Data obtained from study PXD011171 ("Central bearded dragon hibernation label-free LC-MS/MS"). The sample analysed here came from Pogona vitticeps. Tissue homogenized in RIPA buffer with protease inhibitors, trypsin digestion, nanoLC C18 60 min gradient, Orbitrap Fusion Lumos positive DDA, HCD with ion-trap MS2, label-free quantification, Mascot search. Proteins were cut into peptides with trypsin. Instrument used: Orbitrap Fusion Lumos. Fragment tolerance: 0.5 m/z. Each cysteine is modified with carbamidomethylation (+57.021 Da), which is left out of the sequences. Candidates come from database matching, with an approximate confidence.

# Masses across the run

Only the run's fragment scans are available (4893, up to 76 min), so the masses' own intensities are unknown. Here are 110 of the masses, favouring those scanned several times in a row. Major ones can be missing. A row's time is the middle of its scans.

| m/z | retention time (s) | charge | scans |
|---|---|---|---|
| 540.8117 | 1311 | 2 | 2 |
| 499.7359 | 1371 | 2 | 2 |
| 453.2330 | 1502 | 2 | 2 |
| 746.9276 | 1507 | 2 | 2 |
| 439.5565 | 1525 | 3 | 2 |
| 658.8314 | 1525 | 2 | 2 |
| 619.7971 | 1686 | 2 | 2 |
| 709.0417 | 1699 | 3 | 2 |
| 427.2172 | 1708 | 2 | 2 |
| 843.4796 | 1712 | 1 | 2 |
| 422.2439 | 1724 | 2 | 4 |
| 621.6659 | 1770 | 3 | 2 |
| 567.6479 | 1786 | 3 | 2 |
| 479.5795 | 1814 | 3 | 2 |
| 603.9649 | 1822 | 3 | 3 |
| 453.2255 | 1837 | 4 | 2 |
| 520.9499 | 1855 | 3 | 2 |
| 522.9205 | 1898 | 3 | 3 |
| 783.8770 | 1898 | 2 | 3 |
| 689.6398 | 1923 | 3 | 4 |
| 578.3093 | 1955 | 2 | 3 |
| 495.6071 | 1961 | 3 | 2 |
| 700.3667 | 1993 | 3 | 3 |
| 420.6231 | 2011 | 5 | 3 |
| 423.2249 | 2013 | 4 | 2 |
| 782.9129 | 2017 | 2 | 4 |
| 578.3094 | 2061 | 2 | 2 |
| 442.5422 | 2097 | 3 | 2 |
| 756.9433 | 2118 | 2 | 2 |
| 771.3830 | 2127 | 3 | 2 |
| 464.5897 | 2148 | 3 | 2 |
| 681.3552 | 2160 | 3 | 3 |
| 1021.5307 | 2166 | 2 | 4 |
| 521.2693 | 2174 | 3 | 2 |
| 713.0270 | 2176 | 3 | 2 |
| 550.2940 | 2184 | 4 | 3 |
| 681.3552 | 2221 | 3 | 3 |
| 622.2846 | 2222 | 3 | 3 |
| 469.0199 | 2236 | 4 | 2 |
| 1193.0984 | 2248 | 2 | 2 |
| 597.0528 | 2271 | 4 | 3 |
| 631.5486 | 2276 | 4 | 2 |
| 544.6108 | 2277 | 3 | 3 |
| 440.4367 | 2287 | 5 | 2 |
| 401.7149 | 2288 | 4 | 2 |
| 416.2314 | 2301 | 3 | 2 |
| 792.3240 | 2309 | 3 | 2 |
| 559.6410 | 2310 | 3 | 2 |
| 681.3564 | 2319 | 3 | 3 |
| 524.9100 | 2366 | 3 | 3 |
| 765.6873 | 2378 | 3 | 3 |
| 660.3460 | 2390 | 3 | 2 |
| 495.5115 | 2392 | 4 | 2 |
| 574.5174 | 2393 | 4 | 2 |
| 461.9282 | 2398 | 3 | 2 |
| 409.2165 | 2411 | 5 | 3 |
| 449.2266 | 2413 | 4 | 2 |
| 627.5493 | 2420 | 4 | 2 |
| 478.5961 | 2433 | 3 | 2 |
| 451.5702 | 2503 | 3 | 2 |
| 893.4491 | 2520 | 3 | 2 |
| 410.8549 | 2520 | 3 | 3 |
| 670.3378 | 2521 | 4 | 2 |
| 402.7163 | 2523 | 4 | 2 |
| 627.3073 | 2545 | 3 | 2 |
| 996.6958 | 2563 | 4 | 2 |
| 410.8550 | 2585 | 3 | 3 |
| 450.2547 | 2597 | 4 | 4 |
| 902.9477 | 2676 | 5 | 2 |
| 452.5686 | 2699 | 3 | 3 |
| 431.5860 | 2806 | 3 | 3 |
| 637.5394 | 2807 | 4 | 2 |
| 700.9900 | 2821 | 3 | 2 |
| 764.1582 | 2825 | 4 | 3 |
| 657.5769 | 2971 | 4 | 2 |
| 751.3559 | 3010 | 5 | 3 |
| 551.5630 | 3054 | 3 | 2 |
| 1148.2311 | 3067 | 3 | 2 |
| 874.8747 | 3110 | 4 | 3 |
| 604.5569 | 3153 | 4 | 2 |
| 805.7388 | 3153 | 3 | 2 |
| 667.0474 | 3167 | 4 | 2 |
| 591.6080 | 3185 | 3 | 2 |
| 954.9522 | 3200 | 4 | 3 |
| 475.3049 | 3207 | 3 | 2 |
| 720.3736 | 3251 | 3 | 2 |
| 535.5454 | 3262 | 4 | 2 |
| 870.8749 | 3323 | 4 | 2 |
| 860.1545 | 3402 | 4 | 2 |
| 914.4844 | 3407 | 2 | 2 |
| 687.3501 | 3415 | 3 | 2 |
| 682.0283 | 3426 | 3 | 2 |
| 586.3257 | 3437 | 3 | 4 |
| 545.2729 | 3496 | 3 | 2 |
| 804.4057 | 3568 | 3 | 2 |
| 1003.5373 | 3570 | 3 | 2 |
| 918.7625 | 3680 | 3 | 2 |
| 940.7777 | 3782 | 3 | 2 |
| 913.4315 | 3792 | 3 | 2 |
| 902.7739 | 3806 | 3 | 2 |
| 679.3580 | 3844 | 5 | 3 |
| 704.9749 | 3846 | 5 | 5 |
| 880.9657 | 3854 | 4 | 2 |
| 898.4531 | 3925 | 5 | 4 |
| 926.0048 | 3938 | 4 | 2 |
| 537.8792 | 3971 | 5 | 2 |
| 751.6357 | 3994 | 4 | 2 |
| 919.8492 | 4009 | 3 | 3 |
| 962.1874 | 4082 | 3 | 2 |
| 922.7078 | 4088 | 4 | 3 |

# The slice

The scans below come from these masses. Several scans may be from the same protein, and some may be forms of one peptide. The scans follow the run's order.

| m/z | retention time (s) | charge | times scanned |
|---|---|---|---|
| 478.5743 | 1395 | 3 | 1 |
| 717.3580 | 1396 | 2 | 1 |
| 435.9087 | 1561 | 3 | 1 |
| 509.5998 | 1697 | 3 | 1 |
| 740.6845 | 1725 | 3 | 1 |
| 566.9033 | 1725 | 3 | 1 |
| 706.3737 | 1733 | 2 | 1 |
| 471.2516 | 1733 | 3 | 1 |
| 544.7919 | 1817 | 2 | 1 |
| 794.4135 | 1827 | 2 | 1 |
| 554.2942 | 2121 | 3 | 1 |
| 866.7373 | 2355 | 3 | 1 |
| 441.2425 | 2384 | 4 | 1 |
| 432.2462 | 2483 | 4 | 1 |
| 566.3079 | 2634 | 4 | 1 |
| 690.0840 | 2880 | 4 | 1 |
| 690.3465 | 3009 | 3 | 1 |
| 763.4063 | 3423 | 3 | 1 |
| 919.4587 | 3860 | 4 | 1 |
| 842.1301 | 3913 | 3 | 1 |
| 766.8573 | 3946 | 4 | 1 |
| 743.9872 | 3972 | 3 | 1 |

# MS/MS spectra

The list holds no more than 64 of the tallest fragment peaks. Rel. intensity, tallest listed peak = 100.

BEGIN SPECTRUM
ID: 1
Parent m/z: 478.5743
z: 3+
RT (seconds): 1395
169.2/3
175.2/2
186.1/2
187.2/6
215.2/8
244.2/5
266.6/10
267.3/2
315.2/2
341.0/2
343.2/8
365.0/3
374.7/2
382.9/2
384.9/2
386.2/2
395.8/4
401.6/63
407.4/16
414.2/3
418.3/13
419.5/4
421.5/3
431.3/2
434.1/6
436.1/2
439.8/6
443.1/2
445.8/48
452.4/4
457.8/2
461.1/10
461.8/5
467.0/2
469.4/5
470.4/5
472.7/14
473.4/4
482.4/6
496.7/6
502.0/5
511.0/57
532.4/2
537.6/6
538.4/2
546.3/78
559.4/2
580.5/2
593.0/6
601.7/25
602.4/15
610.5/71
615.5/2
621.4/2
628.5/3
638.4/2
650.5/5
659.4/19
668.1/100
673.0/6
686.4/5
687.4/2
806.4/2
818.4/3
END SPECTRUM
Proposed peptide: VDQAGKSSENRSR (confidence 0.99)
Peak assignments:
- 418.3: y(3)
- 532.4: y(4)
- 266.6: y(4)^2
- 482.4: y(8)^2
- 511.0: y(9)^2
- 546.3: y(10)^2
- 610.5: y(11)^2
- 407.4: y(11)^3
- 668.1: y(12)^2
- 445.8: y(12)^3
- 215.2: b(2)
- 343.2: b(3)
- 414.2: b(4)
- 686.4: b(7)
- 187.2: a(2)
- 315.2: a(3)
- 601.7: y(11)-H2O^2 or y(11)-NH3^2
- 472.7: precursor-H2O^3
- 419.5: y(3) isotope
- 687.4: b(7) isotope

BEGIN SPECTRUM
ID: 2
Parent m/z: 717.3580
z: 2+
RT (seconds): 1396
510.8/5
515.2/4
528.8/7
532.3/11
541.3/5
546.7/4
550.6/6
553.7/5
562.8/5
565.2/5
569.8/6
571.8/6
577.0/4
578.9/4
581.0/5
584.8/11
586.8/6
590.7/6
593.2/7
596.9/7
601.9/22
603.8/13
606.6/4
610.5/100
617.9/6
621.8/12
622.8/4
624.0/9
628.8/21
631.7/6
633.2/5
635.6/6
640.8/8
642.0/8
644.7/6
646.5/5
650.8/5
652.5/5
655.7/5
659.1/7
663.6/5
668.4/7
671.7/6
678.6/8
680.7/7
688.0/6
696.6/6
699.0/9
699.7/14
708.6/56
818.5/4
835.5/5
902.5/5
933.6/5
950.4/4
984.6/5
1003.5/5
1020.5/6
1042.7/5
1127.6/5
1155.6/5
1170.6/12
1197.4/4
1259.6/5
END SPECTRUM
Proposed peptide: VDQAGKSSENRSR (confidence 0.99)
Peak assignments:
- 532.3: y(4)
- 835.5: y(7)
- 1020.5: y(9)
- 610.5: y(11)^2
- 902.5: b(9)
- 1259.6: b(12)
- 818.5: y(7)-NH3
- 1003.5: y(9)-NH3
- 668.4: b(7)-H2O
- 1155.6: b(11)-NH3
- 708.6: precursor-H2O^2

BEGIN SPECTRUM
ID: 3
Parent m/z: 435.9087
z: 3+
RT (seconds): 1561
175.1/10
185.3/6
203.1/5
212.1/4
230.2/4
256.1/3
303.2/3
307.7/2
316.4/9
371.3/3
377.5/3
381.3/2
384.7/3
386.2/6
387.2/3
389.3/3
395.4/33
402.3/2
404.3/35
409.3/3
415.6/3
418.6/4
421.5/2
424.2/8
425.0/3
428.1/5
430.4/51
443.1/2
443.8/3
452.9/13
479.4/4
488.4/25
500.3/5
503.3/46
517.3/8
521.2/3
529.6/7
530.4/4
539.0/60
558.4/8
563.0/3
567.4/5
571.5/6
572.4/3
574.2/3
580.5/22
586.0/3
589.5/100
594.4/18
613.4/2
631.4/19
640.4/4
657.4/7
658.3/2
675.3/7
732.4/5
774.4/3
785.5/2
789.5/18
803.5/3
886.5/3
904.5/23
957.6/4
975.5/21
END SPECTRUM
Proposed peptide: KTTADGTKVTQR (confidence 0.99)
Peak assignments:
- 175.1: y(1)
- 404.3: y(3)
- 503.3: y(4)
- 631.4: y(5)
- 316.4: y(5)^2
- 732.4: y(6)
- 789.5: y(7)
- 395.4: y(7)^2
- 904.5: y(8)
- 452.9: y(8)^2
- 975.5: y(9)
- 488.4: y(9)^2
- 539.0: y(10)^2
- 589.5: y(11)^2
- 230.2: b(2)
- 517.3: b(5)
- 574.2: b(6)
- 675.3: b(7)
- 803.5: b(8)
- 613.4: y(5)-H2O
- 886.5: y(8)-H2O
- 957.6: y(9)-H2O
- 580.5: y(11)-H2O^2
- 212.1: b(2)-H2O
- 500.3: b(5)-NH3
- 657.4: b(7)-H2O

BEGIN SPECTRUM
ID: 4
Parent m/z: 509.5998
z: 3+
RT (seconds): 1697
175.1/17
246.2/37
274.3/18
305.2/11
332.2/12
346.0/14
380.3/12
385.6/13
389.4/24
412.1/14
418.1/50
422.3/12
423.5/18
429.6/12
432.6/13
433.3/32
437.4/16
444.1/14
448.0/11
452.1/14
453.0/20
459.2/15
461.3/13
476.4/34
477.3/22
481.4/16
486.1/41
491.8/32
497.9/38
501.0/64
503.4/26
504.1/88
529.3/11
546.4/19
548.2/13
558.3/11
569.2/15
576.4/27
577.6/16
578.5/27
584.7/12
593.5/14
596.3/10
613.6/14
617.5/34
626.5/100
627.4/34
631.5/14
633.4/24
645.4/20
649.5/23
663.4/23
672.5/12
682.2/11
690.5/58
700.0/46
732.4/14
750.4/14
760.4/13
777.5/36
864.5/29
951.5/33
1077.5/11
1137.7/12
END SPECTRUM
Proposed peptide: KTCSVSSSGSIKSAK (confidence 0.99)
Peak assignments:
- 305.2: y(3)
- 433.3: y(4)
- 546.4: y(5)
- 633.4: y(6)
- 690.5: y(7)
- 346.0: y(7)^2
- 777.5: y(8)
- 389.4: y(8)^2
- 864.5: y(9)
- 951.5: y(10)
- 476.4: y(10)^2
- 1137.7: y(12)
- 569.2: y(12)^2
- 649.5: y(13)^2
- 700.0: y(14)^2
- 576.4: b(5)
- 663.4: b(6)
- 332.2: b(6)^2
- 750.4: b(7)
- 448.0: b(9)^2
- 459.2: b(4)-H2O
- 558.3: b(5)-H2O
- 645.4: b(6)-H2O
- 732.4: b(7)-H2O
- 380.3: y(8)-H2O^2 or y(12)^3

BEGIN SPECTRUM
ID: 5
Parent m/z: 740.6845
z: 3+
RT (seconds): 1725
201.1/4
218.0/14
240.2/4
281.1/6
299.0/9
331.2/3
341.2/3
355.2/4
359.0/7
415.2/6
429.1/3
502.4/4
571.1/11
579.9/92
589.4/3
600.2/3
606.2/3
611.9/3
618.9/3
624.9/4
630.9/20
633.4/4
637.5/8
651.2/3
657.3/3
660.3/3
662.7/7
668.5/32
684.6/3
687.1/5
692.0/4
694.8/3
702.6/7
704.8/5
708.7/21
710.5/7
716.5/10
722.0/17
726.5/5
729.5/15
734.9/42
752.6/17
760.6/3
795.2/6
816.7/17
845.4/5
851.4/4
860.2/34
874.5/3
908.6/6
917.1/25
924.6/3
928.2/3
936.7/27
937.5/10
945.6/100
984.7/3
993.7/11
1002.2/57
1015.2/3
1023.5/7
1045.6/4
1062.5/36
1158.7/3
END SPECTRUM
Proposed peptide: unknown

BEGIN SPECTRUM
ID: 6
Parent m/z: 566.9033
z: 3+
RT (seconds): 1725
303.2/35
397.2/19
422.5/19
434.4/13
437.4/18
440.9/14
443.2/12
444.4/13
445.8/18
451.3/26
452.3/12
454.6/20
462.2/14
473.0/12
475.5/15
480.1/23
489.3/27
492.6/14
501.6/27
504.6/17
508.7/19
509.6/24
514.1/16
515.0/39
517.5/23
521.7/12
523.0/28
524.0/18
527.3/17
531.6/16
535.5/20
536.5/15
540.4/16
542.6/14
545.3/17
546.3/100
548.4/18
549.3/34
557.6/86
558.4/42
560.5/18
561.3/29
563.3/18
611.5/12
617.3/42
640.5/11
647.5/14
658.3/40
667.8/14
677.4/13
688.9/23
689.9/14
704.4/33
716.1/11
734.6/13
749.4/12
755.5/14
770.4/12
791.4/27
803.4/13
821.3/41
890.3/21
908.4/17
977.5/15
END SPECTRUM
Proposed peptide: SGSHSSDYSSSAGADQR (confidence 0.99)
Peak assignments:
- 303.2: y(2)
- 546.3: y(5)
- 617.3: y(6)
- 704.4: y(7)
- 791.4: y(8)
- 734.6: y(14)^2
- 658.3: b(7)
- 821.3: b(8)
- 908.4: b(9)
- 890.3: b(9)-H2O
- 489.3: y(4) or b(10)-H2O^2

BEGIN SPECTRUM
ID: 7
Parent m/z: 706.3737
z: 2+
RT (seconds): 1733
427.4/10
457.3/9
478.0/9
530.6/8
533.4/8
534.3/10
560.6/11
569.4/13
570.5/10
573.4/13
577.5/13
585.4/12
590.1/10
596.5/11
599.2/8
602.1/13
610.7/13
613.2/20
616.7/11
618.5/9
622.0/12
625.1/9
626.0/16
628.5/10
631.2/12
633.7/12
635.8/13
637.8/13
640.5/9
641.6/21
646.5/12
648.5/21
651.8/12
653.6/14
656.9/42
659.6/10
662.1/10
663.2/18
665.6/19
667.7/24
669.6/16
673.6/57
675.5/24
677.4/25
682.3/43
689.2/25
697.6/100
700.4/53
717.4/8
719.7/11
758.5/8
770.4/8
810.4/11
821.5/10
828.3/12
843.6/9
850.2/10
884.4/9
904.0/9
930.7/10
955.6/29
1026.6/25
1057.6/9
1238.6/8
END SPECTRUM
Proposed peptide: SVAKAGSGGLSGHQR (confidence 0.99)
Peak assignments:
- 955.6: y(10)
- 1026.6: y(11)
- 663.2: y(14)^2
- 457.3: b(5)
- 640.5: b(8)-H2O
- 697.6: precursor-H2O^2

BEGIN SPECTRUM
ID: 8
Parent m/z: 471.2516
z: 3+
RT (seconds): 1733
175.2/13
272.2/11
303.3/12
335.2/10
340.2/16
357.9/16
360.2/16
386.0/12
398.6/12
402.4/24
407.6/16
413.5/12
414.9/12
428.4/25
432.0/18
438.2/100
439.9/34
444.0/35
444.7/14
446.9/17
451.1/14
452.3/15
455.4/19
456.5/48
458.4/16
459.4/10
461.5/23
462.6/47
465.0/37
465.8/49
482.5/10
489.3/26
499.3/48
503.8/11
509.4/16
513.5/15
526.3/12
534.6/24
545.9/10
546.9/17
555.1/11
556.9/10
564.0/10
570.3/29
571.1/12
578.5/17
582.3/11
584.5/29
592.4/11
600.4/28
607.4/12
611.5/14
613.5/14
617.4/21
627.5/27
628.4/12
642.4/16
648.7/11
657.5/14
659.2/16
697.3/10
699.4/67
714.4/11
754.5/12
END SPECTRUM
Proposed peptide: SVAKAGSGGLSGHQR (confidence 0.99)
Peak assignments:
- 175.2: y(1)
- 303.3: y(2)
- 439.9: y(3)
- 584.5: y(5)
- 697.3: y(6)
- 754.5: y(7)
- 613.5: y(13)^2
- 414.9: b(10)^2
- 458.4: b(11)^2

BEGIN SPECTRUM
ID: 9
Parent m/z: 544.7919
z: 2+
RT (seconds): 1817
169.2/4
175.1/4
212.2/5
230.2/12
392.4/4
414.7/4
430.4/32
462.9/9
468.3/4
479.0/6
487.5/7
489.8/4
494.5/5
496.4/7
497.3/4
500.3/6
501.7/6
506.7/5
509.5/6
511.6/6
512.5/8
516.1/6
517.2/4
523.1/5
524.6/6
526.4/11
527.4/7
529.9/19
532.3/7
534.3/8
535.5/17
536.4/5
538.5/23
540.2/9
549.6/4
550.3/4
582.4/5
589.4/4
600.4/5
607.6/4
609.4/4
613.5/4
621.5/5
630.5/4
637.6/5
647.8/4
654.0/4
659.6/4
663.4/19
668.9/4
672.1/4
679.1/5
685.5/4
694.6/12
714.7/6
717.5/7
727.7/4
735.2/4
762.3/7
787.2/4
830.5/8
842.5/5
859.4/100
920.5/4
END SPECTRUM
Proposed peptide: TKPVEAANMK (confidence 0.98)
Peak assignments:
- 534.3: y(5)
- 663.4: y(6)
- 762.3: y(7)
- 859.4: y(8)
- 430.4: y(8)^2
- 230.2: b(2)
- 842.5: y(8)-NH3
- 212.2: b(2)-H2O
- 538.5: b(5)-NH3
- 609.4: b(6)-NH3
- 462.9: b(9)-H2O^2 or y(4)
- 535.5: precursor-H2O^2

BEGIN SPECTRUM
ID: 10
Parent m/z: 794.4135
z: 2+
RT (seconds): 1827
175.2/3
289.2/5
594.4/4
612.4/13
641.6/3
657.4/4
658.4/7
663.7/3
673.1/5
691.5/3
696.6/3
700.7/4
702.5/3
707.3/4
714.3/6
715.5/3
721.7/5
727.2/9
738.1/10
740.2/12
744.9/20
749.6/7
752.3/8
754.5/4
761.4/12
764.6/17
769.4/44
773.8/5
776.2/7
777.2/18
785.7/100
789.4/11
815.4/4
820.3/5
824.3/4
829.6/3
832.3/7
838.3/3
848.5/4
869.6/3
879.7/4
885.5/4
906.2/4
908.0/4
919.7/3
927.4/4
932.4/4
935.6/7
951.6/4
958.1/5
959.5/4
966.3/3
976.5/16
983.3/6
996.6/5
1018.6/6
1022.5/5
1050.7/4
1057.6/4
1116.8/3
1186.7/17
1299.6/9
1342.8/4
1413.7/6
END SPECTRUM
Proposed peptide: QIRVDQAGKSSENR (confidence 0.90)
Peak assignments:
- 175.2: y(1)
- 289.2: y(2)
- 777.2: y(7)
- 848.5: y(8)
- 976.5: y(9)
- 612.4: b(5)
- 740.2: b(6)
- 996.6: b(9)
- 1299.6: b(12)
- 1413.7: b(13)
- 959.5: y(9)-NH3
- 594.4: b(5)-H2O
- 785.7: precursor-H2O^2

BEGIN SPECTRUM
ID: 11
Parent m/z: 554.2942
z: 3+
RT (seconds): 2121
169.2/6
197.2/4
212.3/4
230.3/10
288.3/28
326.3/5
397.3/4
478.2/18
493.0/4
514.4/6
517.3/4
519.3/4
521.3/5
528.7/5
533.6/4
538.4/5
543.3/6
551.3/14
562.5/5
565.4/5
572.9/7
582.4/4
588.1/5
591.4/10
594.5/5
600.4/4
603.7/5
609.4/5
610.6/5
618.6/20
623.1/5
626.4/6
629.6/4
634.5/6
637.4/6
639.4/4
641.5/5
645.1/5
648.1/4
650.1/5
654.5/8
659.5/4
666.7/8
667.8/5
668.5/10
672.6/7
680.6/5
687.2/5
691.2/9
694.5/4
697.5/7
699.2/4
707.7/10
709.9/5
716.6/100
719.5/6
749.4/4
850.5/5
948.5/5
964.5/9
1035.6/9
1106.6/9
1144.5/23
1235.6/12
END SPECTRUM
Compared with scan 9, the neutral mass is about 572.29 Da heavier. Shared peaks include that scan's b(2). Shifted by that mass, divided by the ion's charge: that scan's y(5) to 1106.6 (y(10) here), y(6) to 1235.6 (y(11) here), y(8)^2 to 716.6 (y(13)^2 here).
Proposed peptide: TKPVEAANMKTSDIR (confidence 0.99)
Peak assignments:
- 288.3: y(2)
- 591.4: y(5)
- 719.5: y(6)
- 850.5: y(7)
- 964.5: y(8)
- 1035.6: y(9)
- 1106.6: y(10)
- 1235.6: y(11)
- 618.6: y(11)^2
- 716.6: y(13)^2
- 478.2: y(13)^3
- 230.3: b(2)
- 626.4: b(6)
- 697.5: b(7)
- 707.7: y(13)-H2O^2
- 212.3: b(2)-H2O
- 538.4: b(5)-NH3

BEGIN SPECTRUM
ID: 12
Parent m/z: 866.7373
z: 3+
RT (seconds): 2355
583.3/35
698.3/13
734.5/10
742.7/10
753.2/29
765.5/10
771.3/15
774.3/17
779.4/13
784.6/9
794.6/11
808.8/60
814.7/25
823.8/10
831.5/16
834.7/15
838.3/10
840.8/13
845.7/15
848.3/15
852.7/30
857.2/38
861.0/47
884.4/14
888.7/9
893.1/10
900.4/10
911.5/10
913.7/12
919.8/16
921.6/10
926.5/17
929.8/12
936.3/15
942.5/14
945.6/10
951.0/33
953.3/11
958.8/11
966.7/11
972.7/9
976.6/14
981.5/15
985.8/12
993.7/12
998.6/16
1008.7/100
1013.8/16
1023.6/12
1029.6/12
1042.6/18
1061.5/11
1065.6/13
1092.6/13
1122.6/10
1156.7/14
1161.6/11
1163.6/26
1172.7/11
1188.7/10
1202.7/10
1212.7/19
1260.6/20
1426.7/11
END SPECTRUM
Proposed peptide: SAPPARGPPPSYGGSSRYDDYGSTR (confidence 0.90)
Peak assignments:
- 583.3: y(5)
- 698.3: y(6)
- 981.5: y(18)^2
- 734.5: b(8)
- 831.5: b(9)
- 951.0: b(19)^2
- 1008.7: b(20)^2
- 1212.7: b(24)^2
- 808.8: b(24)^3
- 884.4: y(16)^2 or b(18)-H2O^2
- 861.0: precursor-H2O^3

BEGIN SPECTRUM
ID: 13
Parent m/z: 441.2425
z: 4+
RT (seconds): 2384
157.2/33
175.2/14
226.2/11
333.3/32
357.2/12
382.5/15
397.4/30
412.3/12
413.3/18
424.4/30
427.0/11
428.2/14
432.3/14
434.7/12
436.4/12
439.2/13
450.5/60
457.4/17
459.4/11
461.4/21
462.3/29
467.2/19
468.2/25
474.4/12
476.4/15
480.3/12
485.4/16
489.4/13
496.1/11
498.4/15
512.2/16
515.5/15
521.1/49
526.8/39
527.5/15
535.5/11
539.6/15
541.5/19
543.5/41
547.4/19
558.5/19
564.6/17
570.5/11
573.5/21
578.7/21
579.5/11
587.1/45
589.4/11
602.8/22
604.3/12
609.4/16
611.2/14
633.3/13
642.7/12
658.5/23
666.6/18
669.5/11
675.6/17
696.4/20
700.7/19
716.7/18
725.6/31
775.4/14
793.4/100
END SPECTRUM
Proposed peptide: AIKVEQATKPSFETGR (confidence 0.99)
Peak assignments:
- 175.2: y(1)
- 333.3: y(3)
- 462.3: y(4)
- 609.4: y(5)
- 696.4: y(6)
- 793.4: y(7)
- 397.4: y(7)^2
- 461.4: y(8)^2
- 547.4: y(10)^2
- 725.6: y(13)^2
- 526.8: y(14)^3
- 541.5: b(5)
- 669.5: b(6)
- 485.4: b(9)^2
- 412.3: b(4) or b(8)-H2O^2

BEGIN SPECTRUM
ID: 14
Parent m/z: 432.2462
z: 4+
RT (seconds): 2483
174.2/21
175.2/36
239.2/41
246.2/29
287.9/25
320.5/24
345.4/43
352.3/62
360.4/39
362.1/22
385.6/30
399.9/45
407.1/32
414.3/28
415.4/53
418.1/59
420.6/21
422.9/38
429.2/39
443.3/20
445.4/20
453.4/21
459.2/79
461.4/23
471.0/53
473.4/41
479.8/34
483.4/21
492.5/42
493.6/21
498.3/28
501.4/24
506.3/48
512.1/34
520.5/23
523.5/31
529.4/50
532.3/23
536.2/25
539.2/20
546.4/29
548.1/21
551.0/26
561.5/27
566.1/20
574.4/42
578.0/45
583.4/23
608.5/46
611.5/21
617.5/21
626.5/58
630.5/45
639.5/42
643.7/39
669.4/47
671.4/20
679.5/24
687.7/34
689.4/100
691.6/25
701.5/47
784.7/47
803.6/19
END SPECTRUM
Proposed peptide: THLPGYVEKAGQLKGK (confidence 0.99)
Peak assignments:
- 445.4: y(4)
- 630.5: y(6)
- 701.5: y(7)
- 415.4: y(8)^2
- 479.8: y(9)^2
- 529.4: y(10)^2
- 639.5: y(12)^2
- 239.2: b(2)
- 352.3: b(3)
- 506.3: b(5)
- 669.4: b(6)
- 520.5: y(10)-H2O^2

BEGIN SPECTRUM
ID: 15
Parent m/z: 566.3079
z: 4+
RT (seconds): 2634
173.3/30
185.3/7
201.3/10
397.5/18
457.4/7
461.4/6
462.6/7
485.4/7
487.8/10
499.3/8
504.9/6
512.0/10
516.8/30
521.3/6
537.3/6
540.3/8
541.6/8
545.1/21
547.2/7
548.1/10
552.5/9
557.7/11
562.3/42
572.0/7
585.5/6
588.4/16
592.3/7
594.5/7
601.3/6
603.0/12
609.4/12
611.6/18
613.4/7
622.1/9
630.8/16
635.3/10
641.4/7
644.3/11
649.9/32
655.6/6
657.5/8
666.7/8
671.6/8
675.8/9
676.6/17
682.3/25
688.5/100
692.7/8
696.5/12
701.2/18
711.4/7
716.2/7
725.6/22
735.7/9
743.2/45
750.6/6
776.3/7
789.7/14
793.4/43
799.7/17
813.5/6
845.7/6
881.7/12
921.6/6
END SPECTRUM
Compared with scan 13, the neutral mass is about 500.26 Da heavier. Shared peaks include that scan's y(5), y(6), y(7), y(7)^2, y(8)^2 and y(13)^2. Shifted by that mass, divided by the ion's charge: scan 13's b(9)^2 to 735.7 (b(14)^2 here).
Proposed peptide: SLDGKAIKVEQATKPSFETGR (confidence 0.99)
Peak assignments:
- 609.4: y(5)
- 696.5: y(6)
- 793.4: y(7)
- 397.5: y(7)^2
- 921.6: y(8)
- 461.4: y(8)^2
- 512.0: y(9)^2
- 611.6: y(11)^2
- 675.8: y(12)^2
- 725.6: y(13)^2
- 789.7: y(14)^2
- 881.7: y(16)^2
- 588.4: y(16)^3
- 649.9: y(18)^3
- 688.5: y(19)^3
- 201.3: b(2)
- 813.5: b(8)
- 585.5: b(11)^2
- 671.6: b(13)^2
- 735.7: b(14)^2
- 173.3: a(2)
- 657.5: a(7)

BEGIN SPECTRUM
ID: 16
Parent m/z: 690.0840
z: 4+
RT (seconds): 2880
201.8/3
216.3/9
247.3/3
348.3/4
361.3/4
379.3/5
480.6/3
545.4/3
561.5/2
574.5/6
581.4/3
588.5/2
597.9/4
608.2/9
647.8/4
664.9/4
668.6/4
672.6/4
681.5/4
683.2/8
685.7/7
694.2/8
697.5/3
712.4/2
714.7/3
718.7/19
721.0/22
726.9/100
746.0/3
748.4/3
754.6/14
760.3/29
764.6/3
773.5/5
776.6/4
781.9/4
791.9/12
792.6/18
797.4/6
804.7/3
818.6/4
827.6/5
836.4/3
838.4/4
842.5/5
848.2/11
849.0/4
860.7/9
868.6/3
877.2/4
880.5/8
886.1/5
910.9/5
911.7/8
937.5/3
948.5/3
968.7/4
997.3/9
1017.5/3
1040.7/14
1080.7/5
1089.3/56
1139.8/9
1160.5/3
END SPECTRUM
Proposed peptide: SKYTTPSGDTHFAAVTQFEATDARR (confidence 0.99)
Peak assignments:
- 718.7: y(13)^2
- 791.9: y(14)^2
- 860.7: y(15)^2
- 968.7: y(17)^2
- 997.3: y(18)^2
- 1040.7: y(19)^2
- 1089.3: y(20)^2
- 1139.8: y(21)^2
- 760.3: y(21)^3
- 848.2: y(23)^3
- 216.3: b(2)
- 379.3: b(3)
- 581.4: b(5)
- 937.5: b(9)
- 697.5: b(13)^2
- 948.5: y(8)-NH3
- 748.4: b(7)-NH3

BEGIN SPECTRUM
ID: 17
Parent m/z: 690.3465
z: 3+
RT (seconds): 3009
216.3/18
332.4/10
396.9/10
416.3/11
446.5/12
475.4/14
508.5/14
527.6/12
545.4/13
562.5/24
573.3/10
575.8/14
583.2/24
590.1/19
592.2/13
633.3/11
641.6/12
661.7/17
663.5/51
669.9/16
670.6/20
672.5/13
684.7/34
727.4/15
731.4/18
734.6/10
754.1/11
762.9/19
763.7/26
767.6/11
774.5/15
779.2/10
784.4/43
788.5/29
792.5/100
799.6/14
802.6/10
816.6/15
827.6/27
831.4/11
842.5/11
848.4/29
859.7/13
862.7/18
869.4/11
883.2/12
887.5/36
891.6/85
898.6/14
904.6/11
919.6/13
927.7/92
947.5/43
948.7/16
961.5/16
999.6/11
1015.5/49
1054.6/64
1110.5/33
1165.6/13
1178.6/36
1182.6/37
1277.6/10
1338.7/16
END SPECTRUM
Proposed peptide: SKAEEWGVQYVETSAKTR (confidence 0.99)
Peak assignments:
- 475.4: y(4)
- 562.5: y(5)
- 663.5: y(6)
- 332.4: y(6)^2
- 792.5: y(7)
- 396.9: y(7)^2
- 891.6: y(8)
- 446.5: y(8)^2
- 1054.6: y(9)
- 1182.6: y(10)
- 592.2: y(10)^2
- 641.6: y(11)^2
- 1338.7: y(12)
- 669.9: y(12)^2
- 762.9: y(13)^2
- 827.6: y(14)^2
- 927.7: y(16)^2
- 216.3: b(2)
- 416.3: b(4)
- 731.4: b(6)
- 788.5: b(7)
- 887.5: b(8)
- 1015.5: b(9)
- 508.5: b(9)^2
- 1178.6: b(10)
- 590.1: b(10)^2
- 1277.6: b(11)
- 774.5: y(7)-H2O
- 545.4: b(5) or y(5)-NH3
- 661.7: y(17)^3 or y(12)-NH3^2
- 684.7: precursor-H2O^3

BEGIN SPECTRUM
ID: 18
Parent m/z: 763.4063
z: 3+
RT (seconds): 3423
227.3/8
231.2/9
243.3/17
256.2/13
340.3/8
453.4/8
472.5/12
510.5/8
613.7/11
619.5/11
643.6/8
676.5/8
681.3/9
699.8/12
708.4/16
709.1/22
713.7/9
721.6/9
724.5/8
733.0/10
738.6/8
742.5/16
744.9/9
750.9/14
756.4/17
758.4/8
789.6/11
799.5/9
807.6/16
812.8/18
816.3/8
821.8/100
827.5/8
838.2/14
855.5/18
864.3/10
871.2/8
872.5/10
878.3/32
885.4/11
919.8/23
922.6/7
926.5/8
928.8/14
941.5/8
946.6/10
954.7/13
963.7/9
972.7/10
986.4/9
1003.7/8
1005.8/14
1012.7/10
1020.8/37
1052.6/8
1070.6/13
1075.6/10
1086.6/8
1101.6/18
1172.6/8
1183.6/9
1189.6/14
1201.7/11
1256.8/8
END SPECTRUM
Proposed peptide: M[Oxidation]VQSKKDIENPEIIITATEL (confidence 0.99)
Peak assignments:
- 946.6: b(8)
- 1075.6: b(9)
- 1189.6: b(10)
- 708.4: b(12)^2
- 510.5: b(13)^3
- 821.8: b(14)^2
- 878.3: b(15)^2
- 928.8: b(16)^2
- 619.5: b(16)^3
- 742.5: y(7)-H2O
- 855.5: y(8)-H2O
- 816.3: b(7)-NH3
- 1172.6: b(10)-NH3
- 1005.8: b(18)-H2O^2

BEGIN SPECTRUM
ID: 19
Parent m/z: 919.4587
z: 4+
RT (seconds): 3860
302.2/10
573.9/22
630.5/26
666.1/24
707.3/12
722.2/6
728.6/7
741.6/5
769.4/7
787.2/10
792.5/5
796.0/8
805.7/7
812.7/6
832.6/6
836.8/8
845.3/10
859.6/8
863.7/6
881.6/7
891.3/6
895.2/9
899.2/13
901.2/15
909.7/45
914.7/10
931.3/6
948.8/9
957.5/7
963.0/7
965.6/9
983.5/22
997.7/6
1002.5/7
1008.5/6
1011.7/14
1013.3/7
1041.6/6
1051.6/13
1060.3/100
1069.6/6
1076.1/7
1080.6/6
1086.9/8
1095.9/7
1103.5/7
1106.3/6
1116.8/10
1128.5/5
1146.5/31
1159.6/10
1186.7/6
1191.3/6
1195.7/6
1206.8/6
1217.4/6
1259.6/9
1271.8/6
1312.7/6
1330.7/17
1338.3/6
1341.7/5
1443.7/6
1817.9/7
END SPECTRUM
Proposed peptide: SPDEGAETPVYLALLPPGANGPHGQFVSDKTVQPW (confidence 0.90)
Peak assignments:
- 302.2: y(2)
- 1206.8: y(10)
- 899.2: y(16)^2
- 963.0: y(18)^2
- 1011.7: y(19)^2
- 1060.3: y(20)^2
- 707.3: y(20)^3
- 1116.8: y(21)^2
- 983.5: b(10)
- 1146.5: b(11)
- 573.9: b(11)^2
- 1259.6: b(12)
- 1330.7: b(13)
- 666.1: b(13)^2
- 1443.7: b(14)
- 1041.6: y(9)-H2O
- 769.4: b(8)-H2O
- 1128.5: b(11)-H2O
- 1312.7: b(13)-H2O
- 630.5: y(5) or b(12)^2

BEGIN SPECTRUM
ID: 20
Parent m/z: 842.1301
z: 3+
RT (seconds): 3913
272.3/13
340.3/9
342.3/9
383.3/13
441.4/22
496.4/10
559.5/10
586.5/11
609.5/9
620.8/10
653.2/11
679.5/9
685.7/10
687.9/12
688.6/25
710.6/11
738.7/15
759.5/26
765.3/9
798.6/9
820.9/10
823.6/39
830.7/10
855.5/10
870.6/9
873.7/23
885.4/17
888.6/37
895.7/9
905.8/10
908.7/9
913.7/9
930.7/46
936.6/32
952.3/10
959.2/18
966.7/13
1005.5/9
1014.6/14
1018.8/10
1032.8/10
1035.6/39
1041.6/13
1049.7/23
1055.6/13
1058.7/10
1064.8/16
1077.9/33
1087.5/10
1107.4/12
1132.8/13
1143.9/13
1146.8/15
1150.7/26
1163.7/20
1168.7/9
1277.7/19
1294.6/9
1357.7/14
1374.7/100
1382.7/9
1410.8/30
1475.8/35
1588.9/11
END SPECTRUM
Proposed peptide: NKVVPVADIITPNQFEAELLTGR (confidence 0.99)
Peak assignments:
- 559.5: y(5)
- 759.5: y(7)
- 888.6: y(8)
- 1035.6: y(9)
- 1163.7: y(10)
- 1277.7: y(11)
- 1374.7: y(12)
- 687.9: y(12)^2
- 1475.8: y(13)
- 738.7: y(13)^2
- 1588.9: y(14)
- 342.3: b(3)
- 441.4: b(4)
- 823.6: b(8)
- 936.6: b(9)
- 1049.7: b(10)
- 1150.7: b(11)
- 870.6: y(8)-H2O
- 1357.7: y(12)-NH3
- 609.5: a(6)
- 1132.8: b(11)-H2O or y(21)-H2O^2

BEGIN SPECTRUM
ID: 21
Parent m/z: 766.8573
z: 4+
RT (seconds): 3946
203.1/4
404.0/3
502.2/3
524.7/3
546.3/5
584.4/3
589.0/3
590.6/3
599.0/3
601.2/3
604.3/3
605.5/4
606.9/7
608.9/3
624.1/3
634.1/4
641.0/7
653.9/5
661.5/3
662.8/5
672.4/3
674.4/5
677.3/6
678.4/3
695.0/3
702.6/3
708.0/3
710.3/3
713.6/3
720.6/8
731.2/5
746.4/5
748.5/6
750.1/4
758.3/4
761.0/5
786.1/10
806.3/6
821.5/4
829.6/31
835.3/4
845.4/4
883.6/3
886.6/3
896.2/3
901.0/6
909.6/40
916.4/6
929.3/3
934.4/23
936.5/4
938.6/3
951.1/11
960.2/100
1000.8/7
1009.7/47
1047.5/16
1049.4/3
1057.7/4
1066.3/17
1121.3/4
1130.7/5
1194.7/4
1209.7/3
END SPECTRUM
Proposed peptide: MAVDEMEQLVTCSMDDTVRYTSLNKK (confidence 0.99)
Peak assignments:
- 1209.7: y(10)
- 720.6: y(12)^2
- 786.1: y(13)^2
- 829.6: y(14)^2
- 909.6: y(15)^2
- 960.2: y(16)^2
- 1066.3: y(18)^2
- 1194.7: y(20)^2
- 203.1: b(2)
- 546.3: b(5)
- 677.3: b(6)
- 806.3: b(7)
- 934.4: b(8)
- 1047.5: b(9)
- 672.4: y(6)-H2O
- 951.1: y(16)-H2O^2
- 916.4: b(8)-H2O
- 1009.7: y(8) or y(17)^2
- 678.4: b(6) isotope

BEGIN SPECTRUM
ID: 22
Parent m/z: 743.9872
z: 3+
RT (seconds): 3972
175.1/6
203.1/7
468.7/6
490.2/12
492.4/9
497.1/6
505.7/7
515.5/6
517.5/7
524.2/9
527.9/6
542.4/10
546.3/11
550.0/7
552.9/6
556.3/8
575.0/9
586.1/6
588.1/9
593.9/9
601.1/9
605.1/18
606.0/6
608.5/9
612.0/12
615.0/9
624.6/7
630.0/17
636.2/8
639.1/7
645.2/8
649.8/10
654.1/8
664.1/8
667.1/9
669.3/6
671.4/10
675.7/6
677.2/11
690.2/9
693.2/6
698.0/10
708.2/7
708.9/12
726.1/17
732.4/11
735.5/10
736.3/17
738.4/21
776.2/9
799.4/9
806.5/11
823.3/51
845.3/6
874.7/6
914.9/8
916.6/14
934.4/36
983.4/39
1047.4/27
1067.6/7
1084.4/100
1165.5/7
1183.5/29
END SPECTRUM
Relative to scan 21, the neutral mass is about 834.46 Da lighter. Recurring here: scan 21's b(2), b(5), b(6), b(8) and b(9). Moved by the same mass, divided by the ion's charge: that scan's y(15)^2 to 492.4 (y(8)^2 here).
Proposed peptide: MAVDEMEQLVTCSMDDTVR (confidence 0.99)
Peak assignments:
- 490.2: y(4)
- 736.3: y(6)
- 823.3: y(7)
- 983.4: y(8)
- 492.4: y(8)^2
- 1084.4: y(9)
- 1183.5: y(10)
- 203.1: b(2)
- 546.3: b(5)
- 677.2: b(6)
- 934.4: b(8)
- 1047.4: b(9)
- 524.2: b(9)^2
- 1165.5: y(10)-H2O
- 738.4: precursor-H2O^3

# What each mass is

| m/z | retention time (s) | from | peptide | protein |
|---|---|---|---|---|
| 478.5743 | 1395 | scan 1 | VDQAGKSSENRSR | CIRBP |
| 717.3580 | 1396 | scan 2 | VDQAGKSSENRSR | CIRBP |
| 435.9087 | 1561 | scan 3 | KTTADGTKVTQR | PDXK |
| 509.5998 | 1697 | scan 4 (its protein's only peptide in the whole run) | KTCSVSSSGSIKSAK | ELFN2 (rests on one peptide) |
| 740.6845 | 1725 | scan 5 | no label | - |
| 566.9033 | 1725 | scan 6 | SGSHSSDYSSSAGADQR | ATXN2 |
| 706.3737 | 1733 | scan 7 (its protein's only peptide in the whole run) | SVAKAGSGGLSGHQR | SPAST (rests on one peptide) |
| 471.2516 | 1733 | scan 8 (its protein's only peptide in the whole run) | SVAKAGSGGLSGHQR | SPAST (rests on one peptide) |
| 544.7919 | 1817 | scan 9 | TKPVEAANMK | CTTN |
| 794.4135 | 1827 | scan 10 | QIRVDQAGKSSENR | CIRBP |
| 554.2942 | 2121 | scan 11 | TKPVEAANMKTSDIR | CTTN |
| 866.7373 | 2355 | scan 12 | SAPPARGPPPSYGGSSRYDDYGSTR | RBMX |
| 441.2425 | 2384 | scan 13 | AIKVEQATKPSFETGR | RBMX |
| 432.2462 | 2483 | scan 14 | THLPGYVEKAGQLKGK | PRDX5 |
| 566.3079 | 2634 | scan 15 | SLDGKAIKVEQATKPSFETGR | RBMX |
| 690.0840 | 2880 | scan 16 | SKYTTPSGDTHFAAVTQFEATDARR | NPEPPS |
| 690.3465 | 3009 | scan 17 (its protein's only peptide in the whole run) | SKAEEWGVQYVETSAKTR | RALB (rests on one peptide) |
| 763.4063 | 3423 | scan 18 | M[Oxidation]VQSKKDIENPEIIITATEL | PDXK |
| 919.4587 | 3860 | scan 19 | SPDEGAETPVYLALLPPGANGPHGQFVSDKTVQPW | carbonyl reductase (NADPH) (A0A6J0T904) |
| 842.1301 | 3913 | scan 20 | NKVVPVADIITPNQFEAELLTGR | PDXK |
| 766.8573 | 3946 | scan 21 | MAVDEMEQLVTCSMDDTVRYTSLNKK | WDR1 |
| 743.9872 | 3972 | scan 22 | MAVDEMEQLVTCSMDDTVR | WDR1 |

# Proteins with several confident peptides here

- Scans 1, 2 and 10: 2 peptides of Cold-inducible RNA-binding protein (CIRBP, A0A6J0TMW4). These scans cover residues 76-91 of its 173 residues.
- Scans 3, 18 and 20: 3 peptides of Pyridoxal kinase (PDXK, A0ABM5FY06). These scans cover residues 140-162, 209-220 and 295-314 of its 314 residues.
- Scans 9 and 11: 2 peptides of Src substrate cortactin isoform X1 (CTTN, A0ABM5F9F7). These scans cover residues 336-350 of its 550 residues.
- Scans 12, 13 and 15: 3 peptides of RNA-binding motif protein, X chromosome isoform X1 (RBMX, A0A6J0UZ77). These scans cover residues 73-93 and 287-311 of its 385 residues.
- Scans 21 and 22: 2 peptides of WD repeat-containing protein 1 isoform X1 (WDR1, A0A6J0VHY6). These scans cover residues 371-396 of its 607 residues.